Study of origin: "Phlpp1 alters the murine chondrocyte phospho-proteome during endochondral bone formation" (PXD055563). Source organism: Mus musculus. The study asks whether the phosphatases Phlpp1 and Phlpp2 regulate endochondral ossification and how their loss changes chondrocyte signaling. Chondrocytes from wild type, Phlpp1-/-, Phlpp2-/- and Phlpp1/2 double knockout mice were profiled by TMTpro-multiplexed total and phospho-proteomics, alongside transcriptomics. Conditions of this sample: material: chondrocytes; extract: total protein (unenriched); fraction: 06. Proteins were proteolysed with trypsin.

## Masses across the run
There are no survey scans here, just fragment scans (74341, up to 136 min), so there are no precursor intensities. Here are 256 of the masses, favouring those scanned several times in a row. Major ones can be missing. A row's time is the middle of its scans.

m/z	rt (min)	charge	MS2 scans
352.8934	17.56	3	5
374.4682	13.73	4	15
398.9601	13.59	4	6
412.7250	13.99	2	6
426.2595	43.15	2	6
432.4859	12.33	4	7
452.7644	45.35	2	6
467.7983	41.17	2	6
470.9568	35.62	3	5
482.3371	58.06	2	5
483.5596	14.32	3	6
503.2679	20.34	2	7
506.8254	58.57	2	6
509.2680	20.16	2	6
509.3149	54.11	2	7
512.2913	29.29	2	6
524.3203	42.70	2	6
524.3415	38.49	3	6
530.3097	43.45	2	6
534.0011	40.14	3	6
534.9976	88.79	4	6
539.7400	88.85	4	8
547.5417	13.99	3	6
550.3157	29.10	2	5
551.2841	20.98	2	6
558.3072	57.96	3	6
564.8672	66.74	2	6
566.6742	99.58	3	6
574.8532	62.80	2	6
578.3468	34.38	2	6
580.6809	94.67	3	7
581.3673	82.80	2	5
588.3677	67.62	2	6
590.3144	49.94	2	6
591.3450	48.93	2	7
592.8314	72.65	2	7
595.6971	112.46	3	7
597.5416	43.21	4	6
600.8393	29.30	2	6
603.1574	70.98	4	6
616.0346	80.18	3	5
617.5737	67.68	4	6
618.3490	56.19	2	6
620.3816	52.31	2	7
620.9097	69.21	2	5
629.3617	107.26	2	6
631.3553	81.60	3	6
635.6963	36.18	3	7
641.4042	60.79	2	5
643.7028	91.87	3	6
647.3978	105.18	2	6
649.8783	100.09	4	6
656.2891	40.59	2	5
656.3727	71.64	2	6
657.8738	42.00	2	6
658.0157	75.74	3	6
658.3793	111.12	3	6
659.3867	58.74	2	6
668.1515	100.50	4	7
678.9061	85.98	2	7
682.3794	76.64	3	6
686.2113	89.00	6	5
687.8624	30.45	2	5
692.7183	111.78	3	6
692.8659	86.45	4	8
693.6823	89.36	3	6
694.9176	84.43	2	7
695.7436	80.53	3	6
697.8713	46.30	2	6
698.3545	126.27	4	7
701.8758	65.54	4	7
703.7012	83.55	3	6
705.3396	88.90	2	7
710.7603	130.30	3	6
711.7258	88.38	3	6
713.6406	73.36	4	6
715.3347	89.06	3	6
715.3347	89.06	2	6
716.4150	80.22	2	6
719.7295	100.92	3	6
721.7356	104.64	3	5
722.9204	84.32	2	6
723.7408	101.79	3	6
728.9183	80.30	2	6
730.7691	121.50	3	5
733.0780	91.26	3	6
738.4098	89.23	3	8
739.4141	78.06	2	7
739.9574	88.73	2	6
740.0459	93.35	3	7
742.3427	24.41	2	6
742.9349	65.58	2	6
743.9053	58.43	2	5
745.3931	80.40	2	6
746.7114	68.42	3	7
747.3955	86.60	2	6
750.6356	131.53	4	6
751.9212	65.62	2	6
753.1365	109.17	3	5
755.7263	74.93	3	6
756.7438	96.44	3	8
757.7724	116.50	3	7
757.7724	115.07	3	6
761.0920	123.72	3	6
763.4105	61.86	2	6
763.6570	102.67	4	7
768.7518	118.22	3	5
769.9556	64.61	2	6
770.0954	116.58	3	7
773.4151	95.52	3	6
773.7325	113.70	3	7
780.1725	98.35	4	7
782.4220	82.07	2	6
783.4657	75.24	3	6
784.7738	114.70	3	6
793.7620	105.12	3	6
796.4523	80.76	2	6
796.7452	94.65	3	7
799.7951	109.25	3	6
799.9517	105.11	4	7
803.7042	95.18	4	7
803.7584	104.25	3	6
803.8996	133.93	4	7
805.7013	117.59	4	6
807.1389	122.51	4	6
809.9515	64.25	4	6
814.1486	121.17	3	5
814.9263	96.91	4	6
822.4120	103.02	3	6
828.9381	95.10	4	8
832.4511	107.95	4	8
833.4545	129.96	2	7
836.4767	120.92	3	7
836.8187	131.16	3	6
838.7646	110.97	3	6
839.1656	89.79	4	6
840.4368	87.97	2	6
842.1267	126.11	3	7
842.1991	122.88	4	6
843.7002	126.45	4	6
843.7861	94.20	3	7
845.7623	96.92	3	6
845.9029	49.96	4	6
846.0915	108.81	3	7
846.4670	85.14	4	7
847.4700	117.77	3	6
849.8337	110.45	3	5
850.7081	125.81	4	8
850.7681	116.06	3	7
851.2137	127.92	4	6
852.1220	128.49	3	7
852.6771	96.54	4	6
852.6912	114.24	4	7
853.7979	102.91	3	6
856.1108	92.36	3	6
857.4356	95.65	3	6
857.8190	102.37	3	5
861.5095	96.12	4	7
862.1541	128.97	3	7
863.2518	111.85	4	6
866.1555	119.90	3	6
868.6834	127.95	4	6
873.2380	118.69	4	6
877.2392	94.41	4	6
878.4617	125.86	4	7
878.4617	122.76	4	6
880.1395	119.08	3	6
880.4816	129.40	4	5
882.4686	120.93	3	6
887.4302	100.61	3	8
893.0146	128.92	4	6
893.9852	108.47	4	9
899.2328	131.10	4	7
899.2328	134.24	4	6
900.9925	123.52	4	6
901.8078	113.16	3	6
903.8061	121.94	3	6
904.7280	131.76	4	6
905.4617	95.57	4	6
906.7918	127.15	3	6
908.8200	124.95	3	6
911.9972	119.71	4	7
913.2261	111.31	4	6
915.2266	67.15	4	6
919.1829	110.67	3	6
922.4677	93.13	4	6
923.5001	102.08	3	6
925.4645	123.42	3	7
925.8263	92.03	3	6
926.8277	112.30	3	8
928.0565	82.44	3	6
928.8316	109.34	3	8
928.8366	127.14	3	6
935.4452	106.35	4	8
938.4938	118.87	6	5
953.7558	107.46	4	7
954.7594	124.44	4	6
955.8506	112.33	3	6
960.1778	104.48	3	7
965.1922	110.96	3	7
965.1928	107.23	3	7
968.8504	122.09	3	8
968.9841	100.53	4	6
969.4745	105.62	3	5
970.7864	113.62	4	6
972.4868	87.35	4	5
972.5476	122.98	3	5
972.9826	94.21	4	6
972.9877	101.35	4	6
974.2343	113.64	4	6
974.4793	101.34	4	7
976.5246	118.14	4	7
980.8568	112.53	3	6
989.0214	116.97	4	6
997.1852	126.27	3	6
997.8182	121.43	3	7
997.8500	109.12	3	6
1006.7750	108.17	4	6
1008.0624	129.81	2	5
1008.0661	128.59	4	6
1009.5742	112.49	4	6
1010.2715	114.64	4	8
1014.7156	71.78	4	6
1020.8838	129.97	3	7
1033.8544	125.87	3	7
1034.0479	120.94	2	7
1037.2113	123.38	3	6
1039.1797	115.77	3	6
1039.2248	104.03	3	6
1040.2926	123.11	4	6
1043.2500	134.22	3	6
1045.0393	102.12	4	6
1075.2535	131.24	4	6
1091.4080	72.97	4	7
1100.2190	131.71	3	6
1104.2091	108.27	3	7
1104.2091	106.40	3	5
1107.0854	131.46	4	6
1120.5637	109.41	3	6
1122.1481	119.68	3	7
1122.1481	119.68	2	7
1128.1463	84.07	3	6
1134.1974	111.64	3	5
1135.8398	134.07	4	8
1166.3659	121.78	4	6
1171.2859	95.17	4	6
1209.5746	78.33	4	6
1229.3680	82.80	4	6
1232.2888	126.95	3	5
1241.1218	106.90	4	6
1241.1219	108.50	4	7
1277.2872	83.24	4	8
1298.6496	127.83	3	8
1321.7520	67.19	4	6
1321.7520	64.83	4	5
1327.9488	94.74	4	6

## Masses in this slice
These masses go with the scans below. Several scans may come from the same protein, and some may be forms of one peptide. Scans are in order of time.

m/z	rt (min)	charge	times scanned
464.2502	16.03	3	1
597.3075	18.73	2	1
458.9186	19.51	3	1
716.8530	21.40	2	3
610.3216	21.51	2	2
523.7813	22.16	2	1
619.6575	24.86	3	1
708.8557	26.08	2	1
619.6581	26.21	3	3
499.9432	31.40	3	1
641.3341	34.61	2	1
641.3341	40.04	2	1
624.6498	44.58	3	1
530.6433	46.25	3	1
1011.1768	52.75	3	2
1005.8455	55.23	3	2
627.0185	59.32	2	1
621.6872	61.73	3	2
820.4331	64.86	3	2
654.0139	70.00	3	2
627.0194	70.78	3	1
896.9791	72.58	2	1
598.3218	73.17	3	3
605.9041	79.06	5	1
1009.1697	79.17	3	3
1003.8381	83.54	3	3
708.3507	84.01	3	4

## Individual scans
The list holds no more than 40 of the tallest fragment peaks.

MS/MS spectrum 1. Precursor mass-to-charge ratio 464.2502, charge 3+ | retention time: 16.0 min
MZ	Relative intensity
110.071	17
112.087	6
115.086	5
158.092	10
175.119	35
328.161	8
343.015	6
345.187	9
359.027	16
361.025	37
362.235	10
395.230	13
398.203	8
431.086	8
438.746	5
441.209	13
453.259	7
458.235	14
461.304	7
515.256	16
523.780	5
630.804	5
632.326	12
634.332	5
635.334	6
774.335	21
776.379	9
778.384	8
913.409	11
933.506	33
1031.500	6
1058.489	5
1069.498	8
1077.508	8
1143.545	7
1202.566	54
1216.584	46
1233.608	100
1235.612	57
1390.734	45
Peptide call: (+304.21)-GVRGDSGP(+15.99)P(+15.99)GR - likely, 75%
Assigned peaks: {"1390.734": "p", "175.119": "y1", "933.506": "b7", "774.335": "y8", "515.256": "y5", "458.235": "y4", "441.209": "y4-NH3", "395.230": "b5++", "913.409": "y9-NH3", "158.092": "y1-NH3", "362.235": "b1", "345.187": "y3", "328.161": "y3-NH3", "461.304": "b2", "112.087": "immonium R-NH3", "438.746": "b6++", "523.780": "b8++"}

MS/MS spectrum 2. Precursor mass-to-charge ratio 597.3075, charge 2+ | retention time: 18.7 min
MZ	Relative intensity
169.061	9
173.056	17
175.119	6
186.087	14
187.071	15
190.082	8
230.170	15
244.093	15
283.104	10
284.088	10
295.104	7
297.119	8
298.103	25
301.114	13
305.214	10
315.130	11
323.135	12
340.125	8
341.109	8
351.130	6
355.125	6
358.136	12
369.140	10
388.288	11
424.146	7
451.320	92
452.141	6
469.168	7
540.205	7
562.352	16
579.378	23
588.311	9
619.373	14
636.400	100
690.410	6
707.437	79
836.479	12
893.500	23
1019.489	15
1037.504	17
Peptide call: GDQGEAGQK(+304.21) - confident, 99%
Assigned peaks: {"636.400": "y3", "451.320": "y1", "707.437": "y4", "579.378": "y2", "893.500": "y6", "173.056": "b2", "562.352": "y2-NH3", "244.093": "internal DQ", "187.071": "internal GE", "619.373": "y3-NH3", "186.087": "internal QG", "301.114": "b3", "358.136": "b4", "836.479": "y5", "315.130": "internal QGE", "305.214": "intact tag", "284.088": "b3-NH3", "283.104": "b3-H2O", "169.061": "internal GE-H2O", "297.119": "internal QGE-H2O", "340.125": "b4-H2O", "341.109": "b4-NH3", "540.205": "b6-H2O", "469.168": "b5-H2O", "690.410": "y4-NH3"}

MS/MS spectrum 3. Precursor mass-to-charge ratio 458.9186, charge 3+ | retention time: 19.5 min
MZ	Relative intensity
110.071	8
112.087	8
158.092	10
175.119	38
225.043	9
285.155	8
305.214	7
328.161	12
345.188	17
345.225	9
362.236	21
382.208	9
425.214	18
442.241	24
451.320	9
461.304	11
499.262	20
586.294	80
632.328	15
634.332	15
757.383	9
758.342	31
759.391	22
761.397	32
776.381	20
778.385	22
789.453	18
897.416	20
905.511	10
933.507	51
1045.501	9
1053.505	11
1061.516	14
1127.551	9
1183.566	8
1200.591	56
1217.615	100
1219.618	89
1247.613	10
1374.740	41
Peptide call: (+304.21)-GVRGDSGPP(+15.99)GR - likely, 75%
Assigned peaks: {"586.294": "y6", "933.507": "b7", "1374.740": "p", "175.119": "y1", "758.342": "y8", "442.241": "y4", "362.236": "b1", "499.262": "y5", "897.416": "y9-NH3", "425.214": "y4-NH3", "789.453": "b5", "345.188": "y3", "328.161": "y3-NH3", "461.304": "b2", "905.511": "a7", "158.092": "y1-NH3", "112.087": "immonium R-NH3", "305.214": "intact tag"}

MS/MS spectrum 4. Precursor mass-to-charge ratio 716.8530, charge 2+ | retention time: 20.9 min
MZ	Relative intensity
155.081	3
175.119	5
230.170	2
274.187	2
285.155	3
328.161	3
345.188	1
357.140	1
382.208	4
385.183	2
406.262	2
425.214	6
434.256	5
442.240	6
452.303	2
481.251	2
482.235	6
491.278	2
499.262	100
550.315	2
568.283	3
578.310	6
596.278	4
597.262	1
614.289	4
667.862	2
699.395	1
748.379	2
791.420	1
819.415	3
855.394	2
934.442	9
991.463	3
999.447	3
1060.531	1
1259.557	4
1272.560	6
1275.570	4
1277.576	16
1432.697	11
Peptide call: (+304.21)-EGSP(+15.99)GADGPP(+15.99)GR - likely, 75%
Assigned peaks: {"499.262": "y5", "1432.697": "p", "934.442": "b7", "578.310": "b3", "482.235": "y5-NH3", "425.214": "y4-NH3", "442.240": "y4", "175.119": "y1", "434.256": "b1", "614.289": "y6", "596.278": "y6-H2O", "999.447": "y11", "328.161": "y3-NH3", "991.463": "b8", "819.415": "b6", "155.081": "internal GP", "855.394": "y9", "550.315": "a3", "491.278": "b2", "748.379": "b5", "406.262": "a1", "345.188": "y3", "597.262": "y6-NH3", "791.420": "a6", "357.140": "internal P(+15.99)GAD"}

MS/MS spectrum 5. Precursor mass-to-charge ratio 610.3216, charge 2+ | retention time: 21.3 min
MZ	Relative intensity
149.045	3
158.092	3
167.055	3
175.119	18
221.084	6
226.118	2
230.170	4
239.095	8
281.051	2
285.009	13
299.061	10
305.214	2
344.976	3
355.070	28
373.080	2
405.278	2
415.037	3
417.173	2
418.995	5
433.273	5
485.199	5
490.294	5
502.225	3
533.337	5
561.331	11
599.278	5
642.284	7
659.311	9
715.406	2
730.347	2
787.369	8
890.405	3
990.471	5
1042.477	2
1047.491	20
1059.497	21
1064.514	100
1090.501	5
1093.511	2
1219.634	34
Peptide call: (+304.21)-QGAPGASGDR - confident, 99%
Assigned peaks: {"1219.634": "p", "175.119": "y1", "561.331": "b3", "659.311": "y7", "787.369": "y9", "642.284": "y7-NH3", "485.199": "internal PGASGD", "490.294": "b2", "533.337": "a3", "433.273": "b1", "158.092": "y1-NH3", "305.214": "intact tag", "715.406": "b5", "405.278": "a1", "226.118": "internal GAP", "730.347": "y8", "417.173": "y4-NH3"}

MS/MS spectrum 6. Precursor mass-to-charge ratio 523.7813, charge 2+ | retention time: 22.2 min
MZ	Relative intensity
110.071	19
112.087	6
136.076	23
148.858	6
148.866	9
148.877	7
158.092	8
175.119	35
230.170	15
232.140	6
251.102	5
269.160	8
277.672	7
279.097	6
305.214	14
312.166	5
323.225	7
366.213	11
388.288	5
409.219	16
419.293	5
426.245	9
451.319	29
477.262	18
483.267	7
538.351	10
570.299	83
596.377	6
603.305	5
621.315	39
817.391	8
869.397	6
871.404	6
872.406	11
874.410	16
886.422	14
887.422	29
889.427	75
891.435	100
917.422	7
Peptide call: (+304.21)-GDSGPPGR - confident, 99%
Assigned peaks: {"570.299": "y6", "621.315": "b4", "175.119": "y1", "477.262": "b2", "409.219": "y4-NH3", "305.214": "intact tag", "426.245": "y4", "158.092": "y1-NH3", "483.267": "y5", "232.140": "y2", "112.087": "immonium R-NH3", "312.166": "y3-NH3", "603.305": "b4-H2O"}

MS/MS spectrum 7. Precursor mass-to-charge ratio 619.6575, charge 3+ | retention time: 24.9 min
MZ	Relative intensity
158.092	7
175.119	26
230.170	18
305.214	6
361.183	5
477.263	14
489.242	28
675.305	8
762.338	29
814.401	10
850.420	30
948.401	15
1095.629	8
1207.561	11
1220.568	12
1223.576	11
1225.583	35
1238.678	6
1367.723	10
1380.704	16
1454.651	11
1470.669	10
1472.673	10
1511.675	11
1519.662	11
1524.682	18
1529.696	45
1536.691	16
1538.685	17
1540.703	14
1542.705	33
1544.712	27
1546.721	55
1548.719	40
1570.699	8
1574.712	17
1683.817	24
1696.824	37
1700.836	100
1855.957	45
Peptide call: (+304.21)-GDK(+304.21)GESGEQGER - confident, 99%
Assigned peaks: {"762.338": "y7", "489.242": "y4", "175.119": "y1", "1380.704": "y10", "948.401": "y9", "477.263": "b2", "675.305": "y6", "1095.629": "b5", "158.092": "y1-NH3", "305.214": "intact tag", "361.183": "y3"}

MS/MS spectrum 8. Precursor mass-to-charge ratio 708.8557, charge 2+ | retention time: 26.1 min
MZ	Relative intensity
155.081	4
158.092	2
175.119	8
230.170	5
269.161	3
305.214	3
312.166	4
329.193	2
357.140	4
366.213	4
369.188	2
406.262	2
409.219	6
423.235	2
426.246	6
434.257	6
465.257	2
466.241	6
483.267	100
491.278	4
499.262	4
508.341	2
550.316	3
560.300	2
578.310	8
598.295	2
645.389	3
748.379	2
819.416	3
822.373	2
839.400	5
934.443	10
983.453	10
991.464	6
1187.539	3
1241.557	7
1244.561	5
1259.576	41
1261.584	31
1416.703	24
Peptide call: (+304.21)-EGSP(+15.99)GADGPPGR - likely, 75%
Assigned peaks: {"483.267": "y5", "1416.703": "p", "934.443": "b7", "983.453": "y11", "578.310": "b3", "175.119": "y1", "466.241": "y5-NH3", "426.246": "y4", "409.219": "y4-NH3", "991.464": "b8", "434.257": "b1", "839.400": "y9", "312.166": "y3-NH3", "155.081": "internal GP", "357.140": "internal P(+15.99)GAD", "491.278": "b2", "305.214": "intact tag", "550.316": "a3", "819.416": "b6", "406.262": "a1", "822.373": "y9-NH3", "560.300": "b3-H2O", "748.379": "b5", "158.092": "y1-NH3", "329.193": "y3", "598.295": "y6"}

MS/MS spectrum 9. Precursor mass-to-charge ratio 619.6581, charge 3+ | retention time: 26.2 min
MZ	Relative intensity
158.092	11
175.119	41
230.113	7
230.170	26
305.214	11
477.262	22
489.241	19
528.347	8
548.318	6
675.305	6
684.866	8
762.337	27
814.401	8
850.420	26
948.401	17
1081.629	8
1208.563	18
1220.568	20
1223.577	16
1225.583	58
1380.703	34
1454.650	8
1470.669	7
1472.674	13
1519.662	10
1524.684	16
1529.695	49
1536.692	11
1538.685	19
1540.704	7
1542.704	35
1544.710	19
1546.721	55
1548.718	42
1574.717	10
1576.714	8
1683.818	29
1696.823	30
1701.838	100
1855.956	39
The same precursor as scan 7. The peaks in common include that scan's b2, y1, y4, y6, y7, y9 and y10.
Peptide call: (+304.21)-GDK(+304.21)GESGEQGER - confident, 99%
Assigned peaks: {"175.119": "y1", "1380.703": "y10", "762.337": "y7", "477.262": "b2", "489.241": "y4", "948.401": "y9", "158.092": "y1-NH3", "305.214": "intact tag", "684.866": "b8++", "548.318": "b5++", "675.305": "y6"}

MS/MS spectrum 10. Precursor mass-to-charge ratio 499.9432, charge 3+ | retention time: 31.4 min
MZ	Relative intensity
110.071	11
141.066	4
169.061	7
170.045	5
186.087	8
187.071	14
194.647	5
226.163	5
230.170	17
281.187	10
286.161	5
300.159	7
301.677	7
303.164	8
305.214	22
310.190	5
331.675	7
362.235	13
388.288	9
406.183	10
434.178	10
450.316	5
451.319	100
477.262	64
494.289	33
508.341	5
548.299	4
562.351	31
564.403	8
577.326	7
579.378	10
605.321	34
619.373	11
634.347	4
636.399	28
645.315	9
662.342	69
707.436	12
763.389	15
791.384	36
Relative to scan 2, this peptide measures about 304.21 Da heavier. Shared peaks include that scan's y1, y2, y3 and y4. Moved by the same mass: scan 2's b2 to 477.262, b3 to 605.321, b4 to 662.342.
Peptide call: (+304.21)-GDQGEAGQK(+304.21) - confident, 99%
Assigned peaks: {"451.319": "y1", "662.342": "b4", "477.262": "b2", "791.384": "b5", "605.321": "b3", "562.351": "y2-NH3", "636.399": "y3", "305.214": "intact tag", "763.389": "a5", "187.071": "internal GE", "362.235": "b1", "707.436": "y4", "619.373": "y3-NH3", "579.378": "y2", "645.315": "b4-NH3", "186.087": "internal QG", "169.061": "internal GE-H2O", "577.326": "a3", "310.190": "y3-NH3++", "226.163": "y1++", "634.347": "a4"}

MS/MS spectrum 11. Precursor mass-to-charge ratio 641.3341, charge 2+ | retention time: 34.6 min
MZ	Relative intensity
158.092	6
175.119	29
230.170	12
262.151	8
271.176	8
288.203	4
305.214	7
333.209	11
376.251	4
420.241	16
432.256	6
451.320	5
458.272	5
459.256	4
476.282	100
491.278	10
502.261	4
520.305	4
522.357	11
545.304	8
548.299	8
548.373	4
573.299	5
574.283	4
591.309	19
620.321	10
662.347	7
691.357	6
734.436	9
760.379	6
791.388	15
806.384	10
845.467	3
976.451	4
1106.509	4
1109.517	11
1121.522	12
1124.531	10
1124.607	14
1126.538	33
Peptide call: (+304.21)-ADEADSTLR - confident, 99%
Assigned peaks: {"476.282": "y4", "175.119": "y1", "591.309": "y5", "791.388": "y7", "620.321": "b3", "491.278": "b2", "806.384": "b5", "271.176": "y2-NH3", "305.214": "intact tag", "662.347": "y6", "691.357": "b4", "158.092": "y1-NH3", "458.272": "y4-H2O", "573.299": "y5-H2O", "376.251": "b1", "976.451": "b7-H2O", "288.203": "y2", "574.283": "y5-NH3", "459.256": "y4-NH3"}

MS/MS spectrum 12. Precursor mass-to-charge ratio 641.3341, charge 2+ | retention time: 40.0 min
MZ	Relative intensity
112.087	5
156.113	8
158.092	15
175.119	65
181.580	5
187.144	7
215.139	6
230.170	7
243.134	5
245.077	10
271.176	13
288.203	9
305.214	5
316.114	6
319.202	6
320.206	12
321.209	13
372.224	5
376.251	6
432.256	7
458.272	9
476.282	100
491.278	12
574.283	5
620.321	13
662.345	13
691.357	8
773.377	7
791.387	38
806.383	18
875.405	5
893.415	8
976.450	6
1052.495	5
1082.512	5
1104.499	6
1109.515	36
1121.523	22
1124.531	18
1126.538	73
Same precursor as scan 11, but 5 min later. Shared peaks include that scan's b3, b4, b5, y1, y2, y4, y6 and y7.
Peptide call: (+304.21)-ADEADSTLR - confident, 99%
Assigned peaks: {"476.282": "y4", "175.119": "y1", "791.387": "y7", "806.383": "b5", "158.092": "y1-NH3", "662.345": "y6", "620.321": "b3", "271.176": "y2-NH3", "491.278": "b2", "245.077": "internal DE", "458.272": "y4-H2O", "288.203": "y2", "893.415": "b6", "691.357": "b4", "187.144": "internal TL-CO", "773.377": "y7-H2O", "316.114": "internal DEA", "215.139": "internal TL", "376.251": "b1", "976.450": "b7-H2O", "875.405": "b6-H2O", "372.224": "y3-NH3", "112.087": "immonium R-NH3", "574.283": "y5-NH3", "305.214": "intact tag"}

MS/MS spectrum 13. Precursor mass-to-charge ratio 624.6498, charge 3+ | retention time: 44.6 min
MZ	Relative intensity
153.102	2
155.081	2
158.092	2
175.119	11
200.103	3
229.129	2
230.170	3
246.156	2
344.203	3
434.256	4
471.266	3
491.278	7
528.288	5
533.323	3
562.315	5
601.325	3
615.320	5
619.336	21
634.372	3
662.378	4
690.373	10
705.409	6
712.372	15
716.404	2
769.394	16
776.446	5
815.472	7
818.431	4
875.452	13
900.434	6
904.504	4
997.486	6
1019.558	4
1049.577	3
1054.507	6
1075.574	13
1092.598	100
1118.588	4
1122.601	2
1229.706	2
Peptide call: (+304.21)-GEAGAQGPMGPSGPAGAR - confident, 98%
Assigned peaks: {"619.336": "b4", "769.394": "y9", "712.372": "y8", "875.452": "b7", "175.119": "y1", "690.373": "b5", "491.278": "b2", "997.486": "y11", "900.434": "y10", "1054.507": "y12", "562.315": "b3", "528.288": "y6", "615.320": "y7", "818.431": "b6", "662.378": "a5", "471.266": "y5", "601.325": "b4-H2O", "200.103": "internal AQ", "155.081": "internal GP", "158.092": "y1-NH3", "229.129": "y2-NH3", "246.156": "y2"}
Probably mixed in: (+304.21)-EVTAAQVAR, 2+, precursor 624.87. Ions: b2 533.323, b3 634.372, b4 705.409, y7 716.404, b5 776.446, y8 815.472, b6 904.504

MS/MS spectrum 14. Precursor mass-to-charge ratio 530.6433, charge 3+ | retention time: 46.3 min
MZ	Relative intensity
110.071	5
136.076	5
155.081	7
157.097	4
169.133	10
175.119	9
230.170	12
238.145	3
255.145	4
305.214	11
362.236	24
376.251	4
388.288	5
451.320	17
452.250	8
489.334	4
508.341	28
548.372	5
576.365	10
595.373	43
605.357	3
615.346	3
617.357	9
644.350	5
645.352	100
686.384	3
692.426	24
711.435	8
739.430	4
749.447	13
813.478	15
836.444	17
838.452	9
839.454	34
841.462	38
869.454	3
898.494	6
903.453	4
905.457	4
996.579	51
Peptide call: (+304.21)-GP(+15.99)P(+15.99)GPVGPSGK(+304.21) - likely, 75%
Assigned peaks: {"645.352": "b4", "595.373": "y3", "508.341": "y2", "362.236": "b1", "692.426": "y4", "451.320": "y1", "749.447": "y5", "305.214": "intact tag", "617.357": "a4", "155.081": "internal GP", "898.494": "b7", "157.097": "internal VG"}

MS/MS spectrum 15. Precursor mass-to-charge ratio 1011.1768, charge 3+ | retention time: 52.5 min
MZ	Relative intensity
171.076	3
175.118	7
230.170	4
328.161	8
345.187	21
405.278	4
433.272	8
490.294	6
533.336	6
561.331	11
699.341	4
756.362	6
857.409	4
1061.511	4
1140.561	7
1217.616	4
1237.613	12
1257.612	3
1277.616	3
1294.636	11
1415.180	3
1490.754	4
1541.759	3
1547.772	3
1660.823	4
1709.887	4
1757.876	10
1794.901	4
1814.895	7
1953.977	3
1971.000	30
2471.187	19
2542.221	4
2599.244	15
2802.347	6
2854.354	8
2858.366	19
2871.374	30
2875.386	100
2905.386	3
Against scan 5, this peptide measures about 1811.88 Da heavier. The peaks in common include scan 5's b1, b2, b3 and y1. Moved by the same mass: scan 5's y7 to 2471.187 (y27 here), y8 to 2542.221 (y28 here), y9 to 2599.244 (y29 here).
Peptide call: (+304.21)-QGAP(+15.99)GASGDRGPP(+15.99)GPVGPP(+15.99)GLTGPAGEP(+15.99)GR - likely, 65%
Assigned peaks: {"1971.000": "y21", "345.187": "y3", "2471.187": "y27", "2599.244": "y29", "1237.613": "y13", "561.331": "b3", "1294.636": "y14", "1757.876": "y19", "328.161": "y3-NH3", "433.272": "b1", "1140.561": "y12", "1814.895": "y20", "175.118": "y1", "490.294": "b2", "756.362": "y8", "533.336": "a3", "1794.901": "b17", "857.409": "y9", "1660.823": "y18", "1061.511": "b9", "1490.754": "y16", "699.341": "y7", "2542.221": "y28", "405.278": "a1", "1217.616": "b10", "1953.977": "y21-NH3", "1257.612": "b11-NH3", "1547.772": "y17", "1277.616": "y14-NH3", "171.076": "internal P(+15.99)G", "1541.759": "b14"}

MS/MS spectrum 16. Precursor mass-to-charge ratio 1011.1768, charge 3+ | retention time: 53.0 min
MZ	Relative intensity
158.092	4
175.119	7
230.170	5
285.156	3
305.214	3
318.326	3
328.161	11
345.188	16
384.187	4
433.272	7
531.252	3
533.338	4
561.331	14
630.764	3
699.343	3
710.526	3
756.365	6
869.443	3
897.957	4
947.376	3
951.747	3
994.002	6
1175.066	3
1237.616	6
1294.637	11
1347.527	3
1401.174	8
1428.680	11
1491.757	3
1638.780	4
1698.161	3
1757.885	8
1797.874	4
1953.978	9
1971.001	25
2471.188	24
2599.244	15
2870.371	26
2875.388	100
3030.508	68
Peptide call: (+304.21)-QGAP(+15.99)GASGDRGPP(+15.99)GPVGPP(+15.99)GLTGPAGEP(+15.99)GR - unlikely, 25%
Assigned peaks: {"1971.001": "y21", "2471.188": "y27", "345.188": "y3", "2599.244": "y29", "561.331": "b3", "1294.637": "y14", "328.161": "y3-NH3", "1953.978": "y21-NH3", "1757.885": "y19", "175.119": "y1", "433.272": "b1", "756.365": "y8", "1237.616": "y13", "994.002": "b19-H2O++", "897.957": "b17++", "158.092": "y1-NH3", "1797.874": "y20-NH3", "533.338": "a3", "869.443": "b16++", "699.343": "y7", "305.214": "intact tag", "531.252": "y5"}

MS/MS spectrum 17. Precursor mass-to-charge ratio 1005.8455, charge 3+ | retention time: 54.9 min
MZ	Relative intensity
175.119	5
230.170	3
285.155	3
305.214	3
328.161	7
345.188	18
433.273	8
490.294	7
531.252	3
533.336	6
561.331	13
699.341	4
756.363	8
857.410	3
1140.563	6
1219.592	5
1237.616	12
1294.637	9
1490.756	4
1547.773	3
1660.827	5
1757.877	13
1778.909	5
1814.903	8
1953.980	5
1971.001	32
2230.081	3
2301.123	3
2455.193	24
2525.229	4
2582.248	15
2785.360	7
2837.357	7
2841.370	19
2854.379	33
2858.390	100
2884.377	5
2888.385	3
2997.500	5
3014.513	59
Against scan 5, the neutral mass is about 1795.89 Da heavier. The peaks in common include scan 5's b1, b2, b3 and y1. Shifted by that mass: that scan's y7 to 2455.193 (y27 here).
Peptide call: (+304.21)-QGAPGASGDRGPP(+15.99)GPVGPP(+15.99)GLTGPAGEP(+15.99)GR - likely, 75%
Assigned peaks: {"1971.001": "y21", "2455.193": "y27", "345.188": "y3", "1757.877": "y19", "561.331": "b3", "1237.616": "y13", "1294.637": "y14", "1814.903": "y20", "433.273": "b1", "756.363": "y8", "328.161": "y3-NH3", "490.294": "b2", "1140.563": "y12", "533.336": "a3", "1778.909": "b17", "1660.827": "y18", "1953.980": "y21-NH3", "175.119": "y1", "699.341": "y7", "1490.756": "y16", "857.410": "y9", "2230.081": "y24", "1547.773": "y17", "305.214": "intact tag", "531.252": "y5", "2301.123": "y25"}

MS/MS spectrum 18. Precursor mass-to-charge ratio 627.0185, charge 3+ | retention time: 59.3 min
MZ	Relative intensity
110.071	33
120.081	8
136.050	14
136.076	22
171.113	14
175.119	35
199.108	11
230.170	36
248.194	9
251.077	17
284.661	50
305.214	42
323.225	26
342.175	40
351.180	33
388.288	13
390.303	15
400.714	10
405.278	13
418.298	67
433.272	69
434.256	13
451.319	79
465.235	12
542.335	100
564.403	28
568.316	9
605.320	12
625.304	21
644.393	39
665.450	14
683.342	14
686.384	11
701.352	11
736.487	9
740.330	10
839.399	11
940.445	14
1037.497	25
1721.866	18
Peptide call: (+304.21)-QH(+15.99)DVEVDATLK(+304.21) - likely, 75%
Assigned peaks: {"451.319": "y1", "433.272": "b1", "284.661": "b2-H2O++", "305.214": "intact tag", "342.175": "b3-H2O++", "110.071": "immonium H", "351.180": "b3++", "564.403": "y2", "683.342": "b3-H2O", "665.450": "y3", "405.278": "a1", "465.235": "b5++", "701.352": "b3", "400.714": "b4++", "568.316": "b2-H2O", "736.487": "y4"}

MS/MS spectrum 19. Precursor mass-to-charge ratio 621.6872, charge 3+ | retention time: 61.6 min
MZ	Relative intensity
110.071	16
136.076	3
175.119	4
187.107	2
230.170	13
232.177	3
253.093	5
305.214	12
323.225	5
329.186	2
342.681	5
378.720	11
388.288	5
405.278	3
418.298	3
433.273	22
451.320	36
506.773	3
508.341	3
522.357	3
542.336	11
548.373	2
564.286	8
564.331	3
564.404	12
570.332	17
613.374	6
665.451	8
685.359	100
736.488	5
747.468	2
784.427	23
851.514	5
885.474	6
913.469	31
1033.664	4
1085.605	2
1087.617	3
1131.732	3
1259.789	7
Peptide call: (+304.21)-QHDVEVDATLK(+304.21) - confident, 99%
Assigned peaks: {"685.359": "b3", "451.320": "y1", "913.469": "b5", "784.427": "b4", "433.273": "b1", "570.332": "b2", "110.071": "immonium H", "305.214": "intact tag", "564.404": "y2", "542.336": "a2", "564.286": "b7++", "665.451": "y3", "885.474": "a5", "736.488": "y4", "851.514": "y5", "253.093": "internal HD", "405.278": "a1", "506.773": "b6++"}

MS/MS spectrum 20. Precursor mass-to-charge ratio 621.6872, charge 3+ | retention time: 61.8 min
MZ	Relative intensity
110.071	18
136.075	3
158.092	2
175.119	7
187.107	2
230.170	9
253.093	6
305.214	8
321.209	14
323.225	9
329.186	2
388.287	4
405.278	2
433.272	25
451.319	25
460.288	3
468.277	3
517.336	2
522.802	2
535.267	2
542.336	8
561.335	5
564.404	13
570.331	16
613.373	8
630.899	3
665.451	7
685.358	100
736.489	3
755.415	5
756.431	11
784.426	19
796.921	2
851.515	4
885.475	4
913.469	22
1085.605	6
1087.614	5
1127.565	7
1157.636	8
Same precursor as scan 19 and at about the same time. The peaks in common include scan 19's b3, b4, b5, y1, y2, y3, y4 and y5.
Peptide call: (+304.21)-QHDVEVDATLK(+304.21) - confident, 99%
Assigned peaks: {"685.358": "b3", "451.319": "y1", "433.272": "b1", "913.469": "b5", "784.426": "b4", "110.071": "immonium H", "570.331": "b2", "564.404": "y2", "756.431": "a4", "305.214": "intact tag", "542.336": "a2", "1127.565": "b7", "665.451": "y3", "253.093": "internal HD", "885.475": "a5", "851.515": "y5", "736.489": "y4", "405.278": "a1"}

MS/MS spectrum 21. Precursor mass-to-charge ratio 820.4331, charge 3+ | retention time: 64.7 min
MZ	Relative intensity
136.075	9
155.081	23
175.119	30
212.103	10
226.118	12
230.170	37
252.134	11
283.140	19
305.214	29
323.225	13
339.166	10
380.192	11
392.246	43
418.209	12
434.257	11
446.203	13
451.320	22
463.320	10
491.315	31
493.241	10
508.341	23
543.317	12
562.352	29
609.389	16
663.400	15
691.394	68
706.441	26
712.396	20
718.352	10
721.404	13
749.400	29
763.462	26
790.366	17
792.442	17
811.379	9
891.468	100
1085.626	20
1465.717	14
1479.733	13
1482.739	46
Peptide call: GETGALGAPGAPGPPGSPGPAGPTGK(+304.21) - probable, 90%
Assigned peaks: {"491.315": "y2-NH3", "305.214": "intact tag", "763.462": "y5", "706.441": "y4", "508.341": "y2", "451.320": "y1", "712.396": "y13++", "1085.626": "y9", "283.140": "internal GAPG", "609.389": "y3", "543.317": "y9++", "226.118": "internal GAP", "380.192": "internal PGAPG", "252.134": "internal PGP", "493.241": "internal PGPPGS", "339.166": "internal PPGS"}

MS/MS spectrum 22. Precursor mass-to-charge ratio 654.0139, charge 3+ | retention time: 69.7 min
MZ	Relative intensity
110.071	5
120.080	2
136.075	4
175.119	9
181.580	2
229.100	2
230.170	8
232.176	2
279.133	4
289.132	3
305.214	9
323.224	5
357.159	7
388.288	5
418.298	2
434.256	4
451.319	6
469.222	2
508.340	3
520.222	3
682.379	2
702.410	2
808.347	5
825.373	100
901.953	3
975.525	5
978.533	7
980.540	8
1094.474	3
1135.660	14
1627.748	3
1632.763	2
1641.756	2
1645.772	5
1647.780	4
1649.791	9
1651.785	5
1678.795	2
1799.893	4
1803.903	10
Peptide call: (+304.21)-EK(+304.21)GPDPMQYMR - confident, 99%
Assigned peaks: {"825.373": "y6", "1135.660": "b5", "175.119": "y1", "305.214": "intact tag", "357.159": "internal PMQ", "808.347": "y6-NH3", "136.075": "immonium Y", "434.256": "b1", "1094.474": "y9", "520.222": "internal PMQY", "289.132": "y2-NH3", "682.379": "b7++", "469.222": "y3", "702.410": "internal K(+304.21)GPD", "229.100": "internal PM"}

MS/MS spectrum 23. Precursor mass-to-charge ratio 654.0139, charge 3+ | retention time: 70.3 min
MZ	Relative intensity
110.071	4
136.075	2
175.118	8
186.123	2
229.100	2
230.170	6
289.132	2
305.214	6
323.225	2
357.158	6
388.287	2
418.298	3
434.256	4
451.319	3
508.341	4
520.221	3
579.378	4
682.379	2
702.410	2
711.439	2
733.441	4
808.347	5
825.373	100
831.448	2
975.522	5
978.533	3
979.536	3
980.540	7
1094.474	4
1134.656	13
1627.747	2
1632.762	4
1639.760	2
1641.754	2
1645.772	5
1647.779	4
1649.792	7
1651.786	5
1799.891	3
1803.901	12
Same precursor as scan 22. The peaks in common include scan 22's b1, b7++, y1, y6 and y9.
Peptide call: (+304.21)-EK(+304.21)GPDPMQYMR - confident, 99%
Assigned peaks: {"825.373": "y6", "175.118": "y1", "357.158": "internal PMQ", "305.214": "intact tag", "808.347": "y6-NH3", "434.256": "b1", "1094.474": "y9", "520.221": "internal PMQY", "136.075": "immonium Y", "702.410": "internal K(+304.21)GPD", "682.379": "b7++", "289.132": "y2-NH3", "229.100": "internal PM"}

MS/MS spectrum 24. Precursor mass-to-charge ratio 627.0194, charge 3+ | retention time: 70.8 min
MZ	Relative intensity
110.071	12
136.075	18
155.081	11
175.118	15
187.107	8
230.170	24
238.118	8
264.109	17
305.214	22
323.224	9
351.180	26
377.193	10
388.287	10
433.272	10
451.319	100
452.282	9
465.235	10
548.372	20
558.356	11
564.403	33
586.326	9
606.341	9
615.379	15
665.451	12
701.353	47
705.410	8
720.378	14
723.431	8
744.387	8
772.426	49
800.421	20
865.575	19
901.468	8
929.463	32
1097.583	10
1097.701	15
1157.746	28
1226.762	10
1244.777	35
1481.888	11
Relative to scan 19, the neutral mass is about 16.00 Da heavier. Shared peaks include scan 19's b1, y1, y2 and y3. Moved by the same mass: that scan's b2 to 586.326, b3 to 701.353, b4 to 800.421, b5 to 929.463.
Peptide call: (+304.21)-QH(+15.99)DVEVDATLK(+304.21) - probable, 90%
Assigned peaks: {"451.319": "y1", "772.426": "a4", "701.353": "b3", "564.403": "y2", "929.463": "b5", "351.180": "b3++", "305.214": "intact tag", "800.421": "b4", "665.451": "y3", "110.071": "immonium H", "465.235": "b5++", "433.272": "b1", "586.326": "b2", "901.468": "a5"}

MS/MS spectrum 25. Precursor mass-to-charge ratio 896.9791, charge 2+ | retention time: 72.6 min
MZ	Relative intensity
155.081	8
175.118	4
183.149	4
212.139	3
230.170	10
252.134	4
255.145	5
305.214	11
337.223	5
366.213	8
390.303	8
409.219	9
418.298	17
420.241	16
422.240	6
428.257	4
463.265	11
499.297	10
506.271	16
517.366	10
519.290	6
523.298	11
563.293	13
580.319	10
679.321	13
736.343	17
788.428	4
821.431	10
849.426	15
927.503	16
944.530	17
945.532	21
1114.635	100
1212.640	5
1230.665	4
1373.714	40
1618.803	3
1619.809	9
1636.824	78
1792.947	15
Peptide call: (+304.21)-DGSN(+0.98)GIPGPIGPPGPR - probable, 90%
Assigned peaks: {"1114.635": "y12", "1373.714": "y15", "944.530": "y10", "736.343": "b5", "420.241": "b1", "927.503": "y10-NH3", "506.271": "y5-NH3", "849.426": "b6", "1792.947": "p", "563.293": "y6-NH3", "679.321": "b4", "523.298": "y5", "305.214": "intact tag", "580.319": "y6", "821.431": "a6", "409.219": "y4-NH3", "155.081": "internal PG", "422.240": "internal PGPIG", "519.290": "internal PGPIGP", "1212.640": "y13-NH3", "255.145": "y2-NH3", "175.118": "y1", "252.134": "internal PGP"}

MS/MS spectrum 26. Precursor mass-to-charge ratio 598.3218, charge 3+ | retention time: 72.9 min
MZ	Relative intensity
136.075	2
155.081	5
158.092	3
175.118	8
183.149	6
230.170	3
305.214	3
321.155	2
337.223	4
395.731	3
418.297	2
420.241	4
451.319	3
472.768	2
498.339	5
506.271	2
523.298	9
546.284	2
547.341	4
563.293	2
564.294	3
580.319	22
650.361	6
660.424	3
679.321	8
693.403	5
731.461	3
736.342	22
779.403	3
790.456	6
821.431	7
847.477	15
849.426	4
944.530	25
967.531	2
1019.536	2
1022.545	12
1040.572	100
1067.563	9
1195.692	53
Same neutral mass as scan 25, at another charge and at about the same time. Shared peaks include that scan's b1, b4, b5, b6, y1, y5, y6 and y10.
Peptide call: (+304.21)-DGSN(+0.98)GIPGPIGPPGPR - confident, 99%
Assigned peaks: {"944.530": "y10", "580.319": "y6", "736.342": "b5", "847.477": "y9", "523.298": "y5", "175.118": "y1", "679.321": "b4", "821.431": "a6", "790.456": "y8", "155.081": "internal PG", "693.403": "y7", "420.241": "b1", "849.426": "b6", "305.214": "intact tag", "395.731": "y8++", "158.092": "y1-NH3", "564.294": "b3", "472.768": "y10++", "563.293": "y6-NH3", "506.271": "y5-NH3", "546.284": "b3-H2O"}

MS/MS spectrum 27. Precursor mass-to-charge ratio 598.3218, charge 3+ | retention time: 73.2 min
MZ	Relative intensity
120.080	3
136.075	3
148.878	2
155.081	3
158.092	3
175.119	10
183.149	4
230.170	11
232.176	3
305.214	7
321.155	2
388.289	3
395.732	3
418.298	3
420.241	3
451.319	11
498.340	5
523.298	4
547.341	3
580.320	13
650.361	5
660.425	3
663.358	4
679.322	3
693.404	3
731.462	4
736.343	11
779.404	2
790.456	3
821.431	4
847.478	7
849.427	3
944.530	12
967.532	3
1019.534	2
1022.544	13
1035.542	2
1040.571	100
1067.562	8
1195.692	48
Same precursor as scan 26 and at about the same time. Recurring here: that scan's y1, y5, y6, y7, y8, y8++, y9 and y10.
Peptide call: (+304.21)-DGSN(+0.98)GIPGPIGPPGPR - probable, 95%
Assigned peaks: {"580.320": "y6", "944.530": "y10", "736.343": "b5", "175.119": "y1", "847.478": "y9", "305.214": "intact tag", "523.298": "y5", "821.431": "a6", "693.404": "y7", "679.322": "b4", "849.427": "b6", "420.241": "b1", "395.732": "y8++", "790.456": "y8", "155.081": "internal PG", "158.092": "y1-NH3"}

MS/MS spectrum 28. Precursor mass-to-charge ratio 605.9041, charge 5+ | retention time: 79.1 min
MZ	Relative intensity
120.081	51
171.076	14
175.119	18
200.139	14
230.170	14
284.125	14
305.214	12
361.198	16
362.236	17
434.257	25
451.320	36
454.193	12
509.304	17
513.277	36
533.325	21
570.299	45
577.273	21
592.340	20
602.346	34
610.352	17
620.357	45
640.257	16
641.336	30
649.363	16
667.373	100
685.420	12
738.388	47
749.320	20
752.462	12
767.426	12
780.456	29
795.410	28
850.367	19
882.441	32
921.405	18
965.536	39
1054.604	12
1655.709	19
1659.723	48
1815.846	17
Peptide call: (+304.21)-GFTGLQGLP(+15.99)GPP(+15.99)GP(+15.99)SGDQGASGPAGPSGPR - unlikely, 15%; or (+304.21)-GFTGLQGLP(+15.99)GP(+15.99)P(+15.99)GPSGDQGASGPAGPSGPR - unlikely, 15%
Assigned peaks, taking the likeliest candidate: {"667.373": "b4", "120.081": "immonium F", "738.388": "y8", "570.299": "y6", "965.536": "b7", "513.277": "y5", "882.441": "y10", "641.336": "y7", "780.456": "b5", "795.410": "y9", "592.340": "b3-H2O", "175.119": "y1", "610.352": "b3", "509.304": "b2", "362.236": "b1", "649.363": "b4-H2O", "171.076": "internal P(+15.99)G", "284.125": "internal P(+15.99)GP(+15.99)", "752.462": "a5", "305.214": "intact tag"}

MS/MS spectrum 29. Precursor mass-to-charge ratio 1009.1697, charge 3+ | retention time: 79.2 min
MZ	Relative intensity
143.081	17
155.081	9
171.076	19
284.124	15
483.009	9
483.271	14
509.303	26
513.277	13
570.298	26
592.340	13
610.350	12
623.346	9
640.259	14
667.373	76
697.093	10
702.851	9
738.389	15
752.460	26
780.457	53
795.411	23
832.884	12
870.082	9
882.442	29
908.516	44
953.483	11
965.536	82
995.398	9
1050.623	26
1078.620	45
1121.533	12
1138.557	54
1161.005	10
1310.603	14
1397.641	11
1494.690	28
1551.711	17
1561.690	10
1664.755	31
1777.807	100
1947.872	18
Peptide call: (+304.21)-GFTGLQGLP(+15.99)GP(+15.99)P(+15.99)GPSGDQGASGPAGPSGPR - likely, 75%
Assigned peaks: {"1777.807": "y20", "965.536": "b7", "667.373": "b4", "1138.557": "y13", "780.457": "b5", "1078.620": "b8", "908.516": "b6", "1664.755": "y19", "882.442": "y10", "1494.690": "y17", "1050.623": "a8", "509.303": "b2", "752.460": "a5", "570.298": "y6", "795.411": "y9", "171.076": "internal P(+15.99)G", "1947.872": "y22", "1551.711": "y18", "143.081": "internal P(+15.99)G-CO", "738.389": "y8", "284.124": "internal P(+15.99)GP(+15.99)", "1310.603": "y15", "592.340": "b3-H2O", "513.277": "y5", "610.350": "b3", "832.884": "y19++", "1121.533": "y13-NH3", "1397.641": "y16", "953.483": "y11", "155.081": "internal GP"}

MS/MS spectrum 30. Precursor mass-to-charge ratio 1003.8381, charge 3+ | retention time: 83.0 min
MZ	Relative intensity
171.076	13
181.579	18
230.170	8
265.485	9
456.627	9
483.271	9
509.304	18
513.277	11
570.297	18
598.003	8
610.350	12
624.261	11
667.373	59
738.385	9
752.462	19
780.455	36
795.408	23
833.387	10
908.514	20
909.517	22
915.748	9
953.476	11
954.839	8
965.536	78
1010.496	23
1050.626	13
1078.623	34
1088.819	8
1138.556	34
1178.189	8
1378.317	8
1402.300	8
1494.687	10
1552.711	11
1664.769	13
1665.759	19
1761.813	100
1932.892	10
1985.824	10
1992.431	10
Peptide call: (+304.21)-GFTGLQGLP(+15.99)GPP(+15.99)GPSGDQGASGPAGPSGPR - likely, 65%
Assigned peaks: {"1761.813": "y20", "965.536": "b7", "667.373": "b4", "780.455": "b5", "1078.623": "b8", "1138.556": "y13", "1010.496": "y12", "795.408": "y9", "909.517": "b6 M+1", "908.514": "b6", "752.462": "a5", "1665.759": "y19 M+1", "570.297": "y6", "509.304": "b2", "1050.626": "a8", "1664.769": "y19", "171.076": "internal P(+15.99)G", "610.350": "b3", "513.277": "y5", "953.476": "y11", "1494.687": "y17", "738.385": "y8"}

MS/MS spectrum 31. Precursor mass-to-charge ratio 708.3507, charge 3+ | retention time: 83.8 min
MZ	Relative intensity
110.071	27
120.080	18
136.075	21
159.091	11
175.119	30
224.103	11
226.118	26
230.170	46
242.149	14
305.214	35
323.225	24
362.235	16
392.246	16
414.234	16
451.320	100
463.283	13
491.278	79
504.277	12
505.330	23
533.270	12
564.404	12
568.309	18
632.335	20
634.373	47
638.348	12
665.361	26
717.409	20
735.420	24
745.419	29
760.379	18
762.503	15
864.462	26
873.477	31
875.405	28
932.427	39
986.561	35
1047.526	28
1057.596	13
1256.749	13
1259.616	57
Peptide call: (+304.21)-GEPGDDGPSGLDGPPGPQGL - probable, 90%
Assigned peaks: {"491.278": "b2", "932.427": "b7", "305.214": "intact tag", "875.405": "b6", "665.361": "y7", "760.379": "b5", "568.309": "y6", "414.234": "y4", "362.235": "b1", "463.283": "a2"}

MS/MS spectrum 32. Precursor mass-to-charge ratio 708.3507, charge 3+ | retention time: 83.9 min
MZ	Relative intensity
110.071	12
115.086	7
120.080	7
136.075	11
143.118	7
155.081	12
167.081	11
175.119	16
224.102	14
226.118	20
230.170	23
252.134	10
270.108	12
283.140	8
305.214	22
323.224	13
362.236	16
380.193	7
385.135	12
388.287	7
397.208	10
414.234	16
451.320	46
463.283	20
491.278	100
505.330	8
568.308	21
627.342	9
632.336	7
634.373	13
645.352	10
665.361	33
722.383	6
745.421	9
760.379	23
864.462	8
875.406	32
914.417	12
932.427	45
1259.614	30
The same precursor as scan 31 and at about the same time. Shared peaks include that scan's b1, b2, b5, b6, b7, y4, y6 and y7.
Peptide call: (+304.21)-GEPGDDGPSGLDGPPGPQGL - probable, 90%
Assigned peaks: {"491.278": "b2", "932.427": "b7", "665.361": "y7", "875.406": "b6", "760.379": "b5", "305.214": "intact tag", "568.308": "y6", "463.283": "a2", "226.118": "internal PQ", "362.236": "b1", "414.234": "y4", "270.108": "internal PGD", "155.081": "internal PG", "385.135": "internal PGDD", "914.417": "b7-H2O", "645.352": "b4", "252.134": "internal GPP", "397.208": "y4-NH3", "627.342": "b4-H2O", "283.140": "internal GPQ", "380.193": "internal PGPQ", "722.383": "y8"}

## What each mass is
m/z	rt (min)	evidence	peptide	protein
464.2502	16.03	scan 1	(+304.21)-GVRGDSGP(+15.99)P(+15.99)GR (uncertain)	Col2a1, if the peptide is right
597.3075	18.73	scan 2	GDQGEAGQK(+304.21)	Col2a1
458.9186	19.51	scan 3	(+304.21)-GVRGDSGPP(+15.99)GR (uncertain)	Col2a1, if the peptide is right
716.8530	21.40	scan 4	(+304.21)-EGSP(+15.99)GADGPP(+15.99)GR (uncertain)	Col2a1, if the peptide is right
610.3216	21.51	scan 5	(+304.21)-QGAPGASGDR	Col2a1
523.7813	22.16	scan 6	(+304.21)-GDSGPPGR	Col2a1
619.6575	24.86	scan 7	(+304.21)-GDK(+304.21)GESGEQGER	Col2a1
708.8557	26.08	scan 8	(+304.21)-EGSP(+15.99)GADGPPGR (uncertain)	Col2a1, if the peptide is right
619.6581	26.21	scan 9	(+304.21)-GDK(+304.21)GESGEQGER	Col2a1
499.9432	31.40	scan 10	(+304.21)-GDQGEAGQK(+304.21)	Col2a1
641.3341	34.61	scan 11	(+304.21)-ADEADSTLR	Col2a1
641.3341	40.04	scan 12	(+304.21)-ADEADSTLR	Col2a1
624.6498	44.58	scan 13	(+304.21)-GEAGAQGPMGPSGPAGAR	Col2a1
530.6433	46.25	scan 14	(+304.21)-GP(+15.99)P(+15.99)GPVGPSGK(+304.21) (uncertain)	Col2a1 (or a close relative), if the peptide is right
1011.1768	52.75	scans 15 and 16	(+304.21)-QGAP(+15.99)GASGDRGPP(+15.99)GPVGPP(+15.99)GLTGPAGEP(+15.99)GR (uncertain)	Col2a1, if the peptide is right
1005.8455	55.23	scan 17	(+304.21)-QGAPGASGDRGPP(+15.99)GPVGPP(+15.99)GLTGPAGEP(+15.99)GR (uncertain)	Col2a1, if the peptide is right
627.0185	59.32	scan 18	(+304.21)-QH(+15.99)DVEVDATLK(+304.21) (uncertain)	Col2a1, if the peptide is right
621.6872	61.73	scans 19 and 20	(+304.21)-QHDVEVDATLK(+304.21)	Col2a1
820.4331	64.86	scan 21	GETGALGAPGAPGPPGSPGPAGPTGK(+304.21)	Col2a1
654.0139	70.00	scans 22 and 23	(+304.21)-EK(+304.21)GPDPMQYMR	Col2a1
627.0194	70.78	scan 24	(+304.21)-QH(+15.99)DVEVDATLK(+304.21)	Col2a1
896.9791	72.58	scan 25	(+304.21)-DGSN(+0.98)GIPGPIGPPGPR	Col2a1
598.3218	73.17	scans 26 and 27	(+304.21)-DGSN(+0.98)GIPGPIGPPGPR	Col2a1
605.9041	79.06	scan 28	(+304.21)-GFTGLQGLP(+15.99)GPP(+15.99)GP(+15.99)SGDQGASGPAGPSGPR (only a guess)	Col2a1, if the peptide is right
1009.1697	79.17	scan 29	(+304.21)-GFTGLQGLP(+15.99)GP(+15.99)P(+15.99)GPSGDQGASGPAGPSGPR (uncertain)	Col2a1, if the peptide is right
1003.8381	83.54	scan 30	(+304.21)-GFTGLQGLP(+15.99)GPP(+15.99)GPSGDQGASGPAGPSGPR (uncertain)	Col2a1, if the peptide is right
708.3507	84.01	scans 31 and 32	(+304.21)-GEPGDDGPSGLDGPPGPQGL	Col2a1

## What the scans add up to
- Scans 2, 5, 6, 7, 9, 10, 11, 12, 13, 19, 20, 21, 22, 23, 24, 25, 26, 27, 31 and 32: 11 peptides of Collagen alpha-1(II) chain (Col2a1, P28481). These scans cover residues 849-857, 933-940, 957-976, 1007-1016, 1059-1084, 1089-1106, 1116-1127, 1175-1190 and 1230-1260 of its 1487 residues. Scans 1, 3, 4, 8, 14, 15, 16, 17, 18, 28, 29 and 30 may belong here too.